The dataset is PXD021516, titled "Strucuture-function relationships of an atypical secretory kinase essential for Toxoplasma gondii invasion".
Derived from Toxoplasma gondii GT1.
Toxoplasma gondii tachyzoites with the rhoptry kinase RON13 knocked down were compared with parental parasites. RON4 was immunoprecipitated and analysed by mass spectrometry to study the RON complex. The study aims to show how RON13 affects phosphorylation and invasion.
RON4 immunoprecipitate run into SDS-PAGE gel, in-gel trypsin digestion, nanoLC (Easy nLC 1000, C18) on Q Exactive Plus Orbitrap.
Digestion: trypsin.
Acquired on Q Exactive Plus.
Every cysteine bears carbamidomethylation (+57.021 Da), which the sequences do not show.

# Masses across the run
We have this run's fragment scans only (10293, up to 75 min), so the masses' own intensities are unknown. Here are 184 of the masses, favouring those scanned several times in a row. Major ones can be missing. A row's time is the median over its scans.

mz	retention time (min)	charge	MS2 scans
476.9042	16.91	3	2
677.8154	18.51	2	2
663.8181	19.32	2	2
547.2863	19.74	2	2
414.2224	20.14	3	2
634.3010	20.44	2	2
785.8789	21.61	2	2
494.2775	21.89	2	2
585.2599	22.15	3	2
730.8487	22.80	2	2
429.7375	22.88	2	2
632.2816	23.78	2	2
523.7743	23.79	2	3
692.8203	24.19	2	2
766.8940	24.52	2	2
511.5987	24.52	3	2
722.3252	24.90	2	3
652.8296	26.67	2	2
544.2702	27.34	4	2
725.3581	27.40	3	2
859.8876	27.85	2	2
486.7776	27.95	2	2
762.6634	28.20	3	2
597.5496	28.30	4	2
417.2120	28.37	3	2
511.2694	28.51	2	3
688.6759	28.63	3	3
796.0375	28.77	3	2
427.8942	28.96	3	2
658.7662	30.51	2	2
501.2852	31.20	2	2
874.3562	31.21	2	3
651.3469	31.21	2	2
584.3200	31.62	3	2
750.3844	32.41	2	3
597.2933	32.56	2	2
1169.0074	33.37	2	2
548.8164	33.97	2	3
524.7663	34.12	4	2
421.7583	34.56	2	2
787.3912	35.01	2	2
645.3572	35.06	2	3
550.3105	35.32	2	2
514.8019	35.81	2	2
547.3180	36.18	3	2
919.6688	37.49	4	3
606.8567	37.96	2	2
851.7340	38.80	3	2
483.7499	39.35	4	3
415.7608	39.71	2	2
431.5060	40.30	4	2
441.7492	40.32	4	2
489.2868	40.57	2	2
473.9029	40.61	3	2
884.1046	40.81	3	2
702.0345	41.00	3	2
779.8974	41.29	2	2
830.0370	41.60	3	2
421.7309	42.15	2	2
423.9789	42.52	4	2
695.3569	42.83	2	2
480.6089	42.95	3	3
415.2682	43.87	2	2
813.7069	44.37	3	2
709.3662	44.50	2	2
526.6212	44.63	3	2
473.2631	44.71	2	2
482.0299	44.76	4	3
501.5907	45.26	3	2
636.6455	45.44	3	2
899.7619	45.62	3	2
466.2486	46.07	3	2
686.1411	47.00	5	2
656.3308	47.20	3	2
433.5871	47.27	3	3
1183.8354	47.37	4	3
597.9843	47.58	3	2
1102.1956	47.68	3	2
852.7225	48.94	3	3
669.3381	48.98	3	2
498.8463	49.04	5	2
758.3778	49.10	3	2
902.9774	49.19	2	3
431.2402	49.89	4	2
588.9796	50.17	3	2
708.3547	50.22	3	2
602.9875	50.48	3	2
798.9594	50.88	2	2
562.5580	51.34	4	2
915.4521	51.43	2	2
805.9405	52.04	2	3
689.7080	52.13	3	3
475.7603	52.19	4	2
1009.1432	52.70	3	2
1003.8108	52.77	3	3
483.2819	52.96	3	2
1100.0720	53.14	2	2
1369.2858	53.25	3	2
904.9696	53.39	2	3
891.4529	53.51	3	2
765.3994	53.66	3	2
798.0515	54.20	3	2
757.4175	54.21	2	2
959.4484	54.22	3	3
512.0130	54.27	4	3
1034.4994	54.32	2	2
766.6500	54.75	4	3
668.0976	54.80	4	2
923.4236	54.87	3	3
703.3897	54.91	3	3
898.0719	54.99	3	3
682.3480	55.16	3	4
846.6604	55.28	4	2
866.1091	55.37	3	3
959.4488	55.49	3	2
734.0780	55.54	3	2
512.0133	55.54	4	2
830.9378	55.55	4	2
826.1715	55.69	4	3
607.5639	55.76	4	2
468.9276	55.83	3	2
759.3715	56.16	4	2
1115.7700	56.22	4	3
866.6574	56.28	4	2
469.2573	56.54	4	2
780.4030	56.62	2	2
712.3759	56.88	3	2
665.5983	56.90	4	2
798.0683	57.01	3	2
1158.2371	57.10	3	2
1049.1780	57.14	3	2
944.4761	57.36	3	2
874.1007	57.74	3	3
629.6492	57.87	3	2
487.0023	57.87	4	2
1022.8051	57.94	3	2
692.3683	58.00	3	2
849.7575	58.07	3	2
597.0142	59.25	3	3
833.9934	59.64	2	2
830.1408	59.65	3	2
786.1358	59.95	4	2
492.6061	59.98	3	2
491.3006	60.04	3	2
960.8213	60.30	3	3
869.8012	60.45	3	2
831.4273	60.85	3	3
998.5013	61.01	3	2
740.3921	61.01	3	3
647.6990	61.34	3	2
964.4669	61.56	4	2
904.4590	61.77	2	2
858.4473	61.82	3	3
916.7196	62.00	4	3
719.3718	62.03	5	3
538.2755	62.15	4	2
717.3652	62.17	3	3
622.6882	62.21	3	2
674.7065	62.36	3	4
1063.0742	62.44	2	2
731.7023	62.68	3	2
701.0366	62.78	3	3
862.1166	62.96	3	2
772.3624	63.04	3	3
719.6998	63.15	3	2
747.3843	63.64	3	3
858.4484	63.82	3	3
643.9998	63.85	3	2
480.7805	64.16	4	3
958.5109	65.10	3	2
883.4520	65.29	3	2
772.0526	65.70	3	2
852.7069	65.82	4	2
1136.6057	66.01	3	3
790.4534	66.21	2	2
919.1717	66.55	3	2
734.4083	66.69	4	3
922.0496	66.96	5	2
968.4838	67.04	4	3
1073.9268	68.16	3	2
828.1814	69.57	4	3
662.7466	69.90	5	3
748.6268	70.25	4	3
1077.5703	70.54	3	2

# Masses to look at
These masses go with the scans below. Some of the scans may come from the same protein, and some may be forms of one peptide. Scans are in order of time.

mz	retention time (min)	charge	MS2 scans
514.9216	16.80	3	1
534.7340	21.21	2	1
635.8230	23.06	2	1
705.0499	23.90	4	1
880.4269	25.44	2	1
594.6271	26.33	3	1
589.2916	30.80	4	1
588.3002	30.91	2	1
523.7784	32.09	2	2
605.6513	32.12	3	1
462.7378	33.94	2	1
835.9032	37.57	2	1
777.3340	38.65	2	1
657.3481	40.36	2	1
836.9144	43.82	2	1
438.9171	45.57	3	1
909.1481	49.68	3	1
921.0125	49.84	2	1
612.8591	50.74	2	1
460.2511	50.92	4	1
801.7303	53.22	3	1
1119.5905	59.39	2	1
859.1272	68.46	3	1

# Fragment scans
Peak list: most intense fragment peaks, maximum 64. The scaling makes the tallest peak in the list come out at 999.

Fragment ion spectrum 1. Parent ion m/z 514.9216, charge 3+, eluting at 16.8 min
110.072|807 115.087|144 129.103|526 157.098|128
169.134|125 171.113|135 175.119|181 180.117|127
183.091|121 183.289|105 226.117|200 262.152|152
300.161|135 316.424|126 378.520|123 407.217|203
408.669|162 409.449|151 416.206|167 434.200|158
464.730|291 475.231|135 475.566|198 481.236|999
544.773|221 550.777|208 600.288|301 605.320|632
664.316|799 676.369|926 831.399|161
Assignments: 110.072 immonium H, 171.113 a2, 175.119 y1, 226.117 int. PQ, 262.152 y2, 407.217 y7++, 434.200 b8++, 544.773 y10++, 600.288 y11-NH3++, 605.320 y5, 664.316 y12-NH3++, 676.369 y6
Peptide candidates:
1. TPQQSSTHATEISR: fairly high
From: Transmembrane protein (TGGT1_205625, S7UU36)

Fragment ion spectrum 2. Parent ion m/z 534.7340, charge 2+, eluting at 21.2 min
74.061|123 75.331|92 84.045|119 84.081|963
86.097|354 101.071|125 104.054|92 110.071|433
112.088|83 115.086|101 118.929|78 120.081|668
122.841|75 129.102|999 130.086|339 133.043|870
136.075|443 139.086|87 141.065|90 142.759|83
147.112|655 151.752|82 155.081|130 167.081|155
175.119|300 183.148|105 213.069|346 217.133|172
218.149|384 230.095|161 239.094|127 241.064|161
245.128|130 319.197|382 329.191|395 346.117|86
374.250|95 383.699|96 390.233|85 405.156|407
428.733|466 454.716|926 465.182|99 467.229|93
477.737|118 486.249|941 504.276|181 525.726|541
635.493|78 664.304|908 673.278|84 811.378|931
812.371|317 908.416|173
Assignments: 74.061 immonium T, 84.081 immonium K-NH3, 120.081 immonium F, 129.102 y1-H2O, 130.086 y1-NH3, 133.043 a1, 147.112 y1, 217.133 int. PF-CO, 218.149 y2, 230.095 a2, 245.128 int. PF, 319.197 y3, 346.117 int. CNA, 390.233 y4, 405.156 b3, 454.716 y8++, 504.276 y5, 525.726 parent-H2O++, 664.304 y6, 811.378 y7
Peptide candidates:
1. CPFCNATAK: high
From: Putative coatomer protein complex, subunit alpha (TGGT1_240650, A0A125YGM0)

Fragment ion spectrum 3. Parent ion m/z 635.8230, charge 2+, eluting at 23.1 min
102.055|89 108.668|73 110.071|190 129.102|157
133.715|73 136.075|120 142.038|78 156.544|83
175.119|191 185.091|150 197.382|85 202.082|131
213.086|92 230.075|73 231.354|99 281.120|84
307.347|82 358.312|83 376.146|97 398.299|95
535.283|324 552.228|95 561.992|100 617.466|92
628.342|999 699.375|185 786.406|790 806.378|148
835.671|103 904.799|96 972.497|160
Assignments: 175.119 y1, 185.091 int. SP, 202.082 b2, 281.120 b3-H2O, 535.283 y11++, 628.342 y6, 699.375 y7, 786.406 y8, 972.497 y10
Peptide candidates:
1. NSPSVSAPSTPAR: high
From: Uncharacterized protein (TGGT1_250820, S7V028)

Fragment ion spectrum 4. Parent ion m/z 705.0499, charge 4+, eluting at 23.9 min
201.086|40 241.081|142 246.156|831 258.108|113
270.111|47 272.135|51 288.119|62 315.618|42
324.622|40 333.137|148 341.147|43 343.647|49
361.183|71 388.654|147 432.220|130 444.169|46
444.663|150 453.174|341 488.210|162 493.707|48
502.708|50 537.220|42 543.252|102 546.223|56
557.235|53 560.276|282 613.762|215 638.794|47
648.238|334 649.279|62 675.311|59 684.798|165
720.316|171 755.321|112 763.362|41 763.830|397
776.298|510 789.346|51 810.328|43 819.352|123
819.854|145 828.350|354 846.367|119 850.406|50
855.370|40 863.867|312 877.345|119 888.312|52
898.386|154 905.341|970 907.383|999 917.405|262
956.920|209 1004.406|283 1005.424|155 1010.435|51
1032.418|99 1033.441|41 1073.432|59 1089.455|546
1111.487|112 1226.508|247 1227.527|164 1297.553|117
Assignments: 201.086 int. AE, 246.156 y2, 258.108 int. QE, 272.135 b2, 288.119 int. SAE, 315.618 b5-H2O++, 324.622 b5++, 361.183 y3, 388.654 b6++, 432.220 y4, 444.169 b7-H2O++, 444.663 b7-NH3++, 453.174 b7++, 488.210 b4, 493.707 b8-H2O++, 502.708 b8++, 537.220 b9-H2O++, 543.252 y5-NH3, 546.223 b9++, 560.276 y5, 613.762 y12++, 648.238 b5, 649.279 y13++, 675.311 y6, 684.798 y14++, 720.316 y15++, 755.321 y16-NH3++, 763.830 y16++, 776.298 b6, 789.346 y7, 819.352 y17-H2O++, 819.854 y17-H2O++ iso1, 828.350 y17++, 846.367 y8, 863.867 y18++, 877.345 a7, 888.312 b7-NH3, 898.386 y19-H2O++, 905.341 b7, 907.383 y19++, 917.405 y9, 956.920 y20++, 1004.406 b8, 1073.432 b9-H2O, 1089.455 y11, 1226.508 y12, 1297.553 y13
Peptide candidates:
1. DRESCQEVSAESAAAHGDAGNDQADAR: high
From: mannose-1-phosphate guanylyltransferase (TGGT1_257960, S7WEZ8)

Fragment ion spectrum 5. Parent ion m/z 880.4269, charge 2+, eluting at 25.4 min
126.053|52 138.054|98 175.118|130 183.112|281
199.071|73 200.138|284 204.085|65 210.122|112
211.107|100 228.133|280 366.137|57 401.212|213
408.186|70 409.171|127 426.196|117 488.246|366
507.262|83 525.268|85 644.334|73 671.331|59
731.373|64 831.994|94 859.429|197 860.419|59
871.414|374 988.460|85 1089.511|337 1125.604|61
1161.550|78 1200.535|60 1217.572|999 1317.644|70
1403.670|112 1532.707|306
Assignments: 175.118 y1, 200.138 a2, 210.122 b2-H2O, 211.107 b2-NH3, 228.133 b2, 401.212 y3, 426.196 b4-H2O, 488.246 y4, 525.268 b5-H2O, 644.334 y6, 671.331 b7, 731.373 y7, 859.429 y8, 871.414 parent-H2O++, 988.460 y9, 1089.511 y10, 1200.535 y12-NH3, 1217.572 y12, 1403.670 y14, 1532.707 y15
Peptide candidates:
1. QVESVGATEQSGVSPER: high
From: Uncharacterized protein (TGGT1_250820, S7V028)

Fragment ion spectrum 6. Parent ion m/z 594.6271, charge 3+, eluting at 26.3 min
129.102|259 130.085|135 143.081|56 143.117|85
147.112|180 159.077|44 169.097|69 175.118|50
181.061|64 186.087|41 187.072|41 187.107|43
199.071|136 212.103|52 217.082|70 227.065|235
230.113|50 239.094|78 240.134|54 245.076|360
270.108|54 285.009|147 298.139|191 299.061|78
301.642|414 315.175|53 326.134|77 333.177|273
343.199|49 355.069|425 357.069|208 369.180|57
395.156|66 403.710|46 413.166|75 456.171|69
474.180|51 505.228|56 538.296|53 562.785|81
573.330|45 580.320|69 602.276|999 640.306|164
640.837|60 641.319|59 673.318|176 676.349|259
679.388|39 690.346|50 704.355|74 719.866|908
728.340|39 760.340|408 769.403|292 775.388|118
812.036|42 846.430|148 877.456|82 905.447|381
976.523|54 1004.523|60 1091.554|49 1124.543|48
Assignments: 129.102 y1-H2O, 130.085 y1-NH3, 147.112 y1, 159.077 int. SA, 169.097 int. PA, 187.072 int. GE, 187.107 int. VS, 217.082 a2, 227.065 b2-H2O, 245.076 b2, 270.108 int. PGD, 301.642 y6++, 315.175 int. SAR, 326.134 b3-H2O, 333.177 y3, 369.180 b7-H2O++, 413.166 b4-H2O, 456.171 int. PGDGE, 505.228 y5, 562.785 y12++, 602.276 y6, 640.306 b6-H2O, 640.837 y13++, 673.318 y7, 676.349 y14++, 719.866 y15++, 760.340 y8, 769.403 y16++, 905.447 b9-H2O, 1004.523 b10-H2O, 1091.554 b11-H2O, 1124.543 y12
Peptide candidates:
1. EDVSARPPAVSAPGDGEK: high
From: Dynamin-related protein DRPB (TGGT1_321620, A0A125YT61)

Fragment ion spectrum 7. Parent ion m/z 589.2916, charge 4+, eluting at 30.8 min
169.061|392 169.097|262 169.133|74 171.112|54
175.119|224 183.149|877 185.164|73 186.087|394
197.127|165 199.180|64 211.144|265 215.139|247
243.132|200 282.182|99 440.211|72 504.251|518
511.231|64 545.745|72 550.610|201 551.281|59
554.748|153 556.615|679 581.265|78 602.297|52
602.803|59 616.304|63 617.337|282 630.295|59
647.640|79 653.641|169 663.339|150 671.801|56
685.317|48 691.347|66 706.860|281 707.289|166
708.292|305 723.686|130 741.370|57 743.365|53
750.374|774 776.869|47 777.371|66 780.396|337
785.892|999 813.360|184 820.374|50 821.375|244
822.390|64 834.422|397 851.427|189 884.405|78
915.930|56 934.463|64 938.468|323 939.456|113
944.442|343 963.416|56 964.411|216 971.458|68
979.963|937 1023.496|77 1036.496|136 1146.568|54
Assignments: 169.061 b2-NH3, 175.119 y1, 186.087 b2, 282.182 int. PIA, 504.251 y5, 617.337 y6, 653.641 y19+++, 691.347 y20+++, 723.686 y21+++, 743.365 b15-H2O++, 780.396 y7, 822.390 b9-H2O, 834.422 y8-NH3, 851.427 y8, 915.930 y17++, 938.468 y9, 944.442 y18++, 971.458 y19-NH3++, 979.963 y19++, 1036.496 y20++, 1146.568 y11
Peptide candidates:
1. GQPIAGGMQRPDAHSAYLGGSQR: high
From: Dynamin-related protein DRPB (TGGT1_321620, A0A125YT61)

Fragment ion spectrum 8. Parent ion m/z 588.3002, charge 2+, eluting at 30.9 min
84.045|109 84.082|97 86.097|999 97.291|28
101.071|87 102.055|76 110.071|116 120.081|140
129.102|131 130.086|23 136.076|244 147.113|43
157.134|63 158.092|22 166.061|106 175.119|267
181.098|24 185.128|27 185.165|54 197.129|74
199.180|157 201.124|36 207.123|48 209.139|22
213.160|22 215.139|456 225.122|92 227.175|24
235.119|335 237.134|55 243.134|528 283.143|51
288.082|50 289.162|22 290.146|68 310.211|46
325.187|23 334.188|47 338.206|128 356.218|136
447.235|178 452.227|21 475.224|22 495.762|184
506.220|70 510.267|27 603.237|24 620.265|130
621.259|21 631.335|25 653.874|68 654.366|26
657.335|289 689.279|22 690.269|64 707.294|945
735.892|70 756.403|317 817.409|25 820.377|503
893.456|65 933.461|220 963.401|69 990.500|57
Assignments: 84.045 immonium E-H2O, 86.097 immonium L/I, 102.055 a1, 158.092 y1-NH3, 175.119 y1, 199.180 int. LL-CO, 201.124 int. IS, 215.139 a2, 225.122 b2-H2O, 227.175 int. LL, 243.134 b2, 290.146 y2, 338.206 b3-H2O, 356.218 b3, 506.220 y4, 603.237 y5-NH3, 620.265 y5, 689.279 y6-H2O, 690.269 y6-NH3, 707.294 y6, 820.377 y7, 933.461 y8
Peptide candidates:
1. ELLISNSEDR: high
From: Putative coatomer protein complex, subunit alpha (TGGT1_240650, A0A125YGM0)

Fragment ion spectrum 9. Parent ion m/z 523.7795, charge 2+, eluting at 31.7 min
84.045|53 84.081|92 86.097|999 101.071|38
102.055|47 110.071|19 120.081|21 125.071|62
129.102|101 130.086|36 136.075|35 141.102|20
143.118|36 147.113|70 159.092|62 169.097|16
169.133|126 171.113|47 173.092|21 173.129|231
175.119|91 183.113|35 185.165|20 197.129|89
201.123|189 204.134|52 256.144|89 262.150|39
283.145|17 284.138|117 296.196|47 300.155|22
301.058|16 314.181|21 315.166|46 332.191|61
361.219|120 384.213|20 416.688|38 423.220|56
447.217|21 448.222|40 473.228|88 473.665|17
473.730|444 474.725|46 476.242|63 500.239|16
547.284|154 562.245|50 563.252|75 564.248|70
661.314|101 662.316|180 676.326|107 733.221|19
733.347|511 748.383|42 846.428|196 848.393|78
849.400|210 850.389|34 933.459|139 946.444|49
Assignments: 84.045 immonium E-H2O, 86.097 immonium L/I, 102.055 immonium E, 143.118 int. LG-CO, 171.113 int. LG, 173.129 a2, 175.119 y1, 183.113 b2-H2O, 201.123 b2, 262.150 y2, 296.196 b3-H2O, 300.155 int. LGE, 361.219 y3, 476.242 y4, 547.284 y5, 676.326 y6, 733.347 y7, 846.428 y8, 933.459 y9
Peptide candidates:
1. LSLGEADVSR: high
From: Putative coatomer protein complex, subunit alpha (TGGT1_240650, A0A125YGM0)
Probably mixed in: VPWVDDQGK (2+, m/z 522.26): 147.113 y1, 197.129 b2, 204.134 y2, 332.191 y3, 447.217 y4, 562.245 y5, 661.314 y6

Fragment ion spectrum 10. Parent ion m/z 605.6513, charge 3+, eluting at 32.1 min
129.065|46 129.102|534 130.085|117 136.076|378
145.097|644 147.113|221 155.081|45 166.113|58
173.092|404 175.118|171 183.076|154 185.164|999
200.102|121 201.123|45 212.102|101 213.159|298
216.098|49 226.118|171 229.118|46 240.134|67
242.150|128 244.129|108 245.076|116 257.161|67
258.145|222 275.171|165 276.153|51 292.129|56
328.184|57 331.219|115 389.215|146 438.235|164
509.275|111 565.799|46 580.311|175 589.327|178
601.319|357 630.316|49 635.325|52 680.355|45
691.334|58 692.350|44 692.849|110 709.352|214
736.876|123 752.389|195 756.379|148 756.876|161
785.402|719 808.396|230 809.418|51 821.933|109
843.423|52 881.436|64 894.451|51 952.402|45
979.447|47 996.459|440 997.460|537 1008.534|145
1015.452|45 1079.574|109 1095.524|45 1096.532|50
Assignments: 129.102 y1-H2O, 130.085 y1-NH3, 136.076 immonium Y, 145.097 a2, 147.113 y1, 155.081 b2-H2O, 173.092 b2, 257.161 y2-H2O, 258.145 y2-NH3, 275.171 y2, 438.235 y3, 509.275 y4, 580.311 y5, 680.355 b14-H2O++, 691.334 y6-H2O, 692.350 y13-H2O++, 692.849 y13-NH3++, 709.352 y6, 756.379 y14-H2O++, 756.876 y14-NH3++, 821.933 y15++, 894.451 b9, 1008.534 y9, 1079.574 y10
Peptide candidates:
1. TALQQGHASLVEAAYQK: high
From: Putative coatomer protein complex, subunit alpha (TGGT1_240650, A0A125YGM0)

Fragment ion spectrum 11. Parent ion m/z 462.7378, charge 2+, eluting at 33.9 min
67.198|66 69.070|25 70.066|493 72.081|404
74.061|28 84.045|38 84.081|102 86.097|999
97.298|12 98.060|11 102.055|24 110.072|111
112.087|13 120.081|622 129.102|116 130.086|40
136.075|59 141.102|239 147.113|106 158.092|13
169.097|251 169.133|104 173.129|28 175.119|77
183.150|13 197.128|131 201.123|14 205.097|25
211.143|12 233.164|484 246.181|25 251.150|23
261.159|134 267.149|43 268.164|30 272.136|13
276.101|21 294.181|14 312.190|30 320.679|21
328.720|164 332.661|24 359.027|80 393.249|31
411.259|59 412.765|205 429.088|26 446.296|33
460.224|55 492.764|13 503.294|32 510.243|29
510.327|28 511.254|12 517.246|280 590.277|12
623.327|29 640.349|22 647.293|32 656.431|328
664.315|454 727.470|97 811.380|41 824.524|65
Assignments: 86.097 immonium L/I, 112.087 immonium R-NH3, 120.081 immonium F, 158.092 y1-NH3, 175.119 y1, 205.097 int. FG, 233.164 a2, 261.159 b2, 272.136 y2-NH3, 332.661 y6++, 460.224 y4, 517.246 y5, 647.293 y6-NH3, 664.315 y6, 811.380 y7
Peptide candidates:
1. LFFGGNNR: high
From: Putative coatomer protein complex, subunit alpha (TGGT1_240650, A0A125YGM0)
Probably mixed in: VPAPLTVVK (2+, m/z 462.30): 147.113 y1, 197.128 b2, 246.181 y2, 268.164 b3, 446.296 y4, 656.431 y6, 727.470 y7, 824.524 y8

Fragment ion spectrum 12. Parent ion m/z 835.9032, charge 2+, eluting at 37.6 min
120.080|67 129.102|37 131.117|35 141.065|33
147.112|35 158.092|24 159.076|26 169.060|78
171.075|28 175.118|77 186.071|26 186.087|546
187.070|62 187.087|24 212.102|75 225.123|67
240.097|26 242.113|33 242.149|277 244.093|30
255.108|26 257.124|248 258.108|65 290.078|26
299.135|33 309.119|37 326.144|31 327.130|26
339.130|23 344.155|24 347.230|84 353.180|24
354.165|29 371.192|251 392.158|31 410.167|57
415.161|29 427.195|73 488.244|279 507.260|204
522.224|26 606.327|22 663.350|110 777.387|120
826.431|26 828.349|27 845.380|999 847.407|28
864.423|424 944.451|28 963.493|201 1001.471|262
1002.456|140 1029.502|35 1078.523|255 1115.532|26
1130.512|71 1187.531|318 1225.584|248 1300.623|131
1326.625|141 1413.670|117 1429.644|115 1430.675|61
Assignments: 158.092 y1-NH3, 159.076 int. GE-CO, 169.060 int. GE-H2O, 175.118 y1, 187.070 int. GE, 225.123 b2-NH3, 240.097 int. QE-H2O, 242.149 b2, 244.093 int. GEG, 258.108 int. QE, 353.180 b3-H2O, 354.165 b3-NH3, 371.192 b3, 488.244 y4, 826.431 b8, 828.349 y7-NH3, 845.380 y7, 944.451 y8, 1001.471 y9, 1130.512 y10, 1187.531 y11, 1300.623 y12
Peptide candidates:
1. LQELGEGVPMEPSER: high
From: Dynamin-related protein DRPB (TGGT1_321620, A0A125YT61)
Probably mixed in: ANASTFDVSNGVCSLK (2+, m/z 835.40): 147.112 y1, 186.087 b2, 257.124 b3, 344.155 b4, 347.230 y3, 507.260 y4, 606.327 y5, 663.350 y6, 777.387 y7, 864.423 y8, 963.493 y9, 1078.523 y10, 1225.584 y11, 1326.625 y12, 1413.670 y13

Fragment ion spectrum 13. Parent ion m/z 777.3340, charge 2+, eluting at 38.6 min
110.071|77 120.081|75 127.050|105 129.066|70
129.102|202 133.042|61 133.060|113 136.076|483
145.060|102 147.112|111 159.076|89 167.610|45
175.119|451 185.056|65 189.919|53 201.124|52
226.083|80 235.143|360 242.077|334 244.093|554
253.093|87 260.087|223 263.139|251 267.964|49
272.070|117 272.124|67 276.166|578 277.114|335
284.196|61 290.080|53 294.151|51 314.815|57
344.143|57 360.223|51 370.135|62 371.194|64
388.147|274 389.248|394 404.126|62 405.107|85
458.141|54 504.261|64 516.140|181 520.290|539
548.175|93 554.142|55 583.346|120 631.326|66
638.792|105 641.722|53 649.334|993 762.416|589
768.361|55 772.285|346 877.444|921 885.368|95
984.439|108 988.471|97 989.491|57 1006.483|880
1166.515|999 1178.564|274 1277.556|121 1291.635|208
Assignments: 127.050 b2-H2O, 133.042 immonium C(cam), 145.060 b2, 175.119 y1, 242.077 b3-H2O, 244.093 int. DQ, 260.087 b3, 272.070 int. CE-H2O, 276.166 y2, 290.080 int. CE, 370.135 b4-H2O, 388.147 b4, 389.248 y3, 405.107 int. CED, 520.290 y4, 548.175 b5, 631.326 y5-H2O, 638.792 y10-H2O++, 649.334 y5, 762.416 y6, 877.444 y7, 988.471 y8-H2O, 1006.483 y8, 1166.515 y9, 1277.556 y10-NH3
Peptide candidates:
1. GSDQCEDIEMLTR: high
From: Dynamin-related protein DRPB (TGGT1_321620, A0A125YT61)

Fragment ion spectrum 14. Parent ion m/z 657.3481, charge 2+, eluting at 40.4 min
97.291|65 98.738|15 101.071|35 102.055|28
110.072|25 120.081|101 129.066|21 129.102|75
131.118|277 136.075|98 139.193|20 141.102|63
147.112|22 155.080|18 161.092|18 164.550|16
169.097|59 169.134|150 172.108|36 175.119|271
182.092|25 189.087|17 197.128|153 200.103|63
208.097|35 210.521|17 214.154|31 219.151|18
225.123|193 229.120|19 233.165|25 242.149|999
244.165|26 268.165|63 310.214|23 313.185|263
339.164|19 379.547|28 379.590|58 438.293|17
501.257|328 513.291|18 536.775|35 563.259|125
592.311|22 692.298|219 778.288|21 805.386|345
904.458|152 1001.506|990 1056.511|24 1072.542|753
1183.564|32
Assignments: 101.071 immonium Q, 102.055 immonium E, 141.102 int. AP-CO, 169.097 int. AP, 169.134 int. PV-CO, 172.108 int. QA-CO, 175.119 y1, 197.128 int. PV, 200.103 int. QA, 214.154 a2, 225.123 b2-NH3, 229.120 int. LD, 242.149 b2, 268.165 int. APV, 310.214 int. PVI, 313.185 b3, 501.257 y8++, 536.775 y9++, 563.259 y4, 692.298 y5, 805.386 y6, 904.458 y7, 1001.506 y8, 1072.542 y9, 1183.564 y10-NH3
Peptide candidates:
1. IQAPVIECLDR: high
From: Dynamin-related protein DRPB (TGGT1_321620, A0A125YT61)

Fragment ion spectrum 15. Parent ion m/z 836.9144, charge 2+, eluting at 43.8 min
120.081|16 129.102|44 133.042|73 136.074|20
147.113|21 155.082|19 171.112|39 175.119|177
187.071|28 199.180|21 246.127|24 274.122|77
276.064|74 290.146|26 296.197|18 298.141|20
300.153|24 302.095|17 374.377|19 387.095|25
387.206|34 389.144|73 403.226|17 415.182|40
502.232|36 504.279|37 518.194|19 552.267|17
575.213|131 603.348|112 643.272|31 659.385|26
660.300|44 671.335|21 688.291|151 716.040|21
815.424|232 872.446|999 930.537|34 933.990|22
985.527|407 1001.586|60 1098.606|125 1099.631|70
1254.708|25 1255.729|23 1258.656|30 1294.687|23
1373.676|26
Assignments: 133.042 immonium C(cam), 155.082 int. GP, 171.112 b2, 175.119 y1, 187.071 int. GE, 246.127 int. CL-CO, 274.122 int. CL, 276.064 int. DC, 290.146 y2, 300.153 b3, 387.206 int. CLI, 403.226 y3, 415.182 b4, 502.232 int. DCLI, 504.279 y4, 518.194 int. EDCL, 575.213 b5, 603.348 y5, 660.300 a6, 688.291 b6, 815.424 y7, 872.446 y8, 985.527 y9, 1098.606 y10, 1258.656 y11, 1373.676 y12
Peptide candidates:
1. IGEDCLIGPDVTIDR: high
From: mannose-1-phosphate guanylyltransferase (TGGT1_257960, S7WEZ8)

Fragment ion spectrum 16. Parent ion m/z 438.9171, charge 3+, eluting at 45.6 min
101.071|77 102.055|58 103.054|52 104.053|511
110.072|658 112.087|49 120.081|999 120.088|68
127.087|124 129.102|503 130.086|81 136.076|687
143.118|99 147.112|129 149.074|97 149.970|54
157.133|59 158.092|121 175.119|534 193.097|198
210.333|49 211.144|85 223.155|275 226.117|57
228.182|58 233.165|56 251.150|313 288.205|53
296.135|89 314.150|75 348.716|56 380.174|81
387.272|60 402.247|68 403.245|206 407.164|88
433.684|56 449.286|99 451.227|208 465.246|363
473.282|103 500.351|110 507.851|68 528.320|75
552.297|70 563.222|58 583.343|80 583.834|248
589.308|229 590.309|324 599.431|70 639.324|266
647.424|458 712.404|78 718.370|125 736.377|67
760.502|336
Assignments: 101.071 immonium Q, 104.053 immonium M, 110.072 immonium H, 112.087 immonium R-NH3, 120.081 immonium F, 158.092 y1-NH3, 175.119 y1, 288.205 y2, 296.135 int. ASH, 387.272 y3, 449.286 y7++, 500.351 y4, 528.320 y9++, 583.343 y10-H2O++, 583.834 y10-NH3++, 647.424 y5, 760.502 y6
Peptide candidates:
1. MQASHLFLVLR: high
From: Putative coatomer protein complex, subunit alpha (TGGT1_240650, A0A125YGM0)
Probably mixed in: HIVDIPSFMVR (3+, m/z 438.57): 251.150 b2, 465.246 b4, 552.297 y4, 639.324 y5, 736.377 y6

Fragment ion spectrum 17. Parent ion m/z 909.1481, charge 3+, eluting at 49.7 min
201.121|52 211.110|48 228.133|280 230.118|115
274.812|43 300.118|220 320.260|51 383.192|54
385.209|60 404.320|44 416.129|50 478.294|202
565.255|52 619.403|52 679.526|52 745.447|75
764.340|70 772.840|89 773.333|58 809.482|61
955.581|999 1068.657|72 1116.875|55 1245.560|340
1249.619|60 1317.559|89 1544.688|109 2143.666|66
Assignments: 211.110 b2-NH3, 228.133 b2, 300.118 int. PSD, 383.192 int. PLGD, 478.294 y9++, 745.447 y7, 764.340 b14-NH3++, 772.840 b14++, 955.581 y9, 1068.657 y10, 1245.560 b11, 1544.688 b14
Peptide candidates:
1. VQTTTEERDANPSDILPLGDTILVK: fairly high
From: Chaperonin GroS protein (TGGT1_273960, S7V3I2)

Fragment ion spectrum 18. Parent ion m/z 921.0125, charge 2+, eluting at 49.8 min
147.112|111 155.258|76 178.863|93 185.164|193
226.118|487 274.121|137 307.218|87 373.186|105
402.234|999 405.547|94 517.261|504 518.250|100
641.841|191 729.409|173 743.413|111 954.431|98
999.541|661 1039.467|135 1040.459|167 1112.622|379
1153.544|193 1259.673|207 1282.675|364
Assignments: 147.112 y1, 185.164 a2, 226.118 int. PQ, 373.186 int. PQF, 402.234 y4, 517.261 y5, 729.409 y7, 999.541 y10
Peptide candidates:
1. LVSGPQFIGNVLVDPSAK: fairly high
From: mannose-1-phosphate guanylyltransferase (TGGT1_257960, S7WEZ8)

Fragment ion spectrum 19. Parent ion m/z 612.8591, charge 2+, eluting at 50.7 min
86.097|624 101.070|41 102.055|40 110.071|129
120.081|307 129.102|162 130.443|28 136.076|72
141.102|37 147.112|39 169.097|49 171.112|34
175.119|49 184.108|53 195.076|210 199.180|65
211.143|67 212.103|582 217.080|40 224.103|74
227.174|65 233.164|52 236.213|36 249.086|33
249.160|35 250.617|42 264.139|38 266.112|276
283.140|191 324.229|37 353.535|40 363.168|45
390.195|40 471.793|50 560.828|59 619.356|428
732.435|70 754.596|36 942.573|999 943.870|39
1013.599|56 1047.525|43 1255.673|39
Assignments: 86.097 immonium L/I, 120.081 immonium F, 141.102 int. PA-CO, 169.097 int. PA, 175.119 y1, 184.108 a2, 195.076 b2-NH3, 199.180 int. LL-CO, 211.143 int. PL, 212.103 b2, 227.174 int. LL, 266.112 b3-NH3, 283.140 b3, 324.229 int. PLL, 363.168 b4-NH3, 471.793 y8++, 619.356 y5, 732.435 y6, 942.573 y8, 1013.599 y9
Peptide candidates:
1. NPAPLLPIFSR: high
From: Putative coatomer protein complex, subunit alpha (TGGT1_240650, A0A125YGM0)

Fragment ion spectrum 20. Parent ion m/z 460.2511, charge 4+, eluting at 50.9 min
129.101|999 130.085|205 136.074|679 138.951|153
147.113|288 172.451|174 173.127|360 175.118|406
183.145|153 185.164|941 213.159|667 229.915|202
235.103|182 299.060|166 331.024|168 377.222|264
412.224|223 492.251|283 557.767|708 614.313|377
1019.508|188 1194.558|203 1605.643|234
Assignments: 129.101 y1-H2O, 130.085 y1-NH3, 147.113 y1, 185.164 a2, 213.159 b2, 377.222 y6++, 492.251 y8++, 557.767 y9++, 614.313 y10++
Peptide candidates:
1. LVLPTSLMDDLREAHK: fairly high
From: Putative coatomer protein complex, subunit alpha (TGGT1_240650, A0A125YGM0)

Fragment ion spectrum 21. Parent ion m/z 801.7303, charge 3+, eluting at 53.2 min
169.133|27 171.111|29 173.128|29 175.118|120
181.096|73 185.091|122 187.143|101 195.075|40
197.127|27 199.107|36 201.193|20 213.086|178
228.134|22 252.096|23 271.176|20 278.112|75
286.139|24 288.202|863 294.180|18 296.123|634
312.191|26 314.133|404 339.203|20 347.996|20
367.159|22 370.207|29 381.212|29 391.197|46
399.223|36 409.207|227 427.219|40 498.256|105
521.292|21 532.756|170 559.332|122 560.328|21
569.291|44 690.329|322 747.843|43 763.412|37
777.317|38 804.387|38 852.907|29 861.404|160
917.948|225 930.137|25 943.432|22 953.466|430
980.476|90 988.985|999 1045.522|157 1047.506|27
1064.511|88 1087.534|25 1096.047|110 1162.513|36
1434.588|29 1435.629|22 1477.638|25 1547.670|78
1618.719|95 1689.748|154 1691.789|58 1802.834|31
Assignments: 171.111 int. PT-CO, 175.118 y1, 181.096 int. PT-H2O, 185.091 a2, 195.075 b2-H2O, 199.107 int. PT, 213.086 b2, 228.134 int. LN, 271.176 y2-NH3, 286.139 a3, 288.202 y2, 294.180 int. PTI-H2O, 296.123 b3-H2O, 312.191 int. PTI, 314.133 b3, 370.207 int. AALN, 399.223 a4, 409.207 b4-H2O, 427.219 b4, 498.256 b5, 532.756 y8++, 559.332 y4, 569.291 b6, 690.329 y11++, 747.843 y12++, 804.387 y13++, 861.404 y14++, 917.948 y15++, 953.466 y16++, 980.476 y17-NH3++, 988.985 y17++, 1045.522 y18++, 1064.511 y8, 1087.534 y19-NH3++, 1096.047 y19++, 1162.513 y9-NH3, 1477.638 y12-NH3
Peptide candidates:
1. DPTIAALNLDTVDENFDRDLR: high
From: Dynamin-related protein DRPB (TGGT1_321620, A0A125YT61)

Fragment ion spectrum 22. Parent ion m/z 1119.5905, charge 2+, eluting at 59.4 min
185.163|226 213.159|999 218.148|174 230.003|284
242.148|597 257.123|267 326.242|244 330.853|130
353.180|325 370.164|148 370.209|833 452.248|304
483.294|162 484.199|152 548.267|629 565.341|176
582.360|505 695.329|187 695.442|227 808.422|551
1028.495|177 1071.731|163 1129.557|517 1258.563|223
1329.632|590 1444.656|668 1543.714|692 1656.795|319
Assignments: 185.163 a2, 213.159 b2, 218.148 y2, 242.148 int. LQ, 257.123 int. QQ, 326.242 b3, 370.209 int. LQQ, 483.294 int. ILQQ, 548.267 y5, 565.341 b5-NH3, 582.360 b5, 695.329 y6, 695.442 b6, 808.422 y7, 1028.495 y9, 1129.557 y10, 1329.632 y12, 1444.656 y13, 1543.714 y14, 1656.795 y15
Peptide candidates:
1. VILQQIVDAETGYLFTNDAK: high
From: Dynamin-related protein DRPB (TGGT1_321620, A0A125YT61)

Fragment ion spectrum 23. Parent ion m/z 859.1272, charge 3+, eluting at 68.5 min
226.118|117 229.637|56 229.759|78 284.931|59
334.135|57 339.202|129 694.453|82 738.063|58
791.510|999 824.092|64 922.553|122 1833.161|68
Assignments: 226.118 int. PQ, 339.202 int. PQL, 694.453 y6, 791.510 y7, 922.553 y8
Peptide candidates:
1. DMPLDEFSPAVPQLLMPPVPILR: low
From: Putative coatomer protein complex, subunit alpha (TGGT1_240650, A0A125YGM0), if the peptide is right

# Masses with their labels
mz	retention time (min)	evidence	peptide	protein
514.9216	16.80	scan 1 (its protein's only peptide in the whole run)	TPQQSSTHATEISR	Transmembrane protein (S7UU36) (rests on one peptide)
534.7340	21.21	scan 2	CPFCNATAK	Putative coatomer protein complex, subunit alpha (A0A125YGM0)
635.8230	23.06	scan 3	NSPSVSAPSTPAR	Uncharacterized protein (S7V028)
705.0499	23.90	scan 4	DRESCQEVSAESAAAHGDAGNDQADAR	mannose-1-phosphate guanylyltransferase (S7WEZ8)
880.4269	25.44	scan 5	QVESVGATEQSGVSPER	Uncharacterized protein (S7V028)
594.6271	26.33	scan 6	EDVSARPPAVSAPGDGEK	Dynamin-related protein DRPB (A0A125YT61)
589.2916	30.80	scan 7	GQPIAGGMQRPDAHSAYLGGSQR	Dynamin-related protein DRPB (A0A125YT61)
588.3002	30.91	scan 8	ELLISNSEDR	Putative coatomer protein complex, subunit alpha (A0A125YGM0)
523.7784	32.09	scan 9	LSLGEADVSR	Putative coatomer protein complex, subunit alpha (A0A125YGM0)
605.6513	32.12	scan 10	TALQQGHASLVEAAYQK	Putative coatomer protein complex, subunit alpha (A0A125YGM0)
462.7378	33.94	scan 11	LFFGGNNR	Putative coatomer protein complex, subunit alpha (A0A125YGM0)
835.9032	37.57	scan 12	LQELGEGVPMEPSER	Dynamin-related protein DRPB (A0A125YT61)
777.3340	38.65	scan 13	GSDQCEDIEMLTR	Dynamin-related protein DRPB (A0A125YT61)
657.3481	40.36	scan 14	IQAPVIECLDR	Dynamin-related protein DRPB (A0A125YT61)
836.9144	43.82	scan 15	IGEDCLIGPDVTIDR	mannose-1-phosphate guanylyltransferase (S7WEZ8)
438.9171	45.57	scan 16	MQASHLFLVLR	Putative coatomer protein complex, subunit alpha (A0A125YGM0)
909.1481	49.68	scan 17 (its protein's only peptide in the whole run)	VQTTTEERDANPSDILPLGDTILVK	Chaperonin GroS protein (S7V3I2) (rests on one peptide)
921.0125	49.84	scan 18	LVSGPQFIGNVLVDPSAK	mannose-1-phosphate guanylyltransferase (S7WEZ8)
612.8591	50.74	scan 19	NPAPLLPIFSR	Putative coatomer protein complex, subunit alpha (A0A125YGM0)
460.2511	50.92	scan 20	LVLPTSLMDDLREAHK	Putative coatomer protein complex, subunit alpha (A0A125YGM0)
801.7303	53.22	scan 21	DPTIAALNLDTVDENFDRDLR	Dynamin-related protein DRPB (A0A125YT61)
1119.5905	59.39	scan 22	VILQQIVDAETGYLFTNDAK	Dynamin-related protein DRPB (A0A125YT61)
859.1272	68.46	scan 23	DMPLDEFSPAVPQLLMPPVPILR (uncertain)	Putative coatomer protein complex, subunit alpha (A0A125YGM0), if the peptide is right

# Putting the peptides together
- Scans 2, 8, 9, 10, 11, 16, 19 and 20: 8 peptides of Putative coatomer protein complex, subunit alpha (TGGT1_240650, A0A125YGM0). These scans cover residues 273-282, 497-504, 736-752, 1027-1037, 1074-1089, 1145-1154, 1167-1177 and 1263-1271 of its 1300 residues. Scan 23 may belong here too.
- Scans 3 and 5: 2 peptides of Uncharacterized protein (TGGT1_250820, S7V028). These scans cover residues 55-67 and 679-695 of its 1156 residues.
- Scans 4, 15 and 18: 3 peptides of mannose-1-phosphate guanylyltransferase (TGGT1_257960, S7WEZ8). These scans cover residues 127-153 and 322-354 of its 439 residues.
- Scans 6, 7, 12, 13, 14, 21 and 22: 7 peptides of Dynamin-related protein DRPB (TGGT1_321620, A0A125YT61). These scans cover residues 6-23, 183-195, 350-364, 464-474, 518-537, 712-732 and 759-781 of its 860 residues.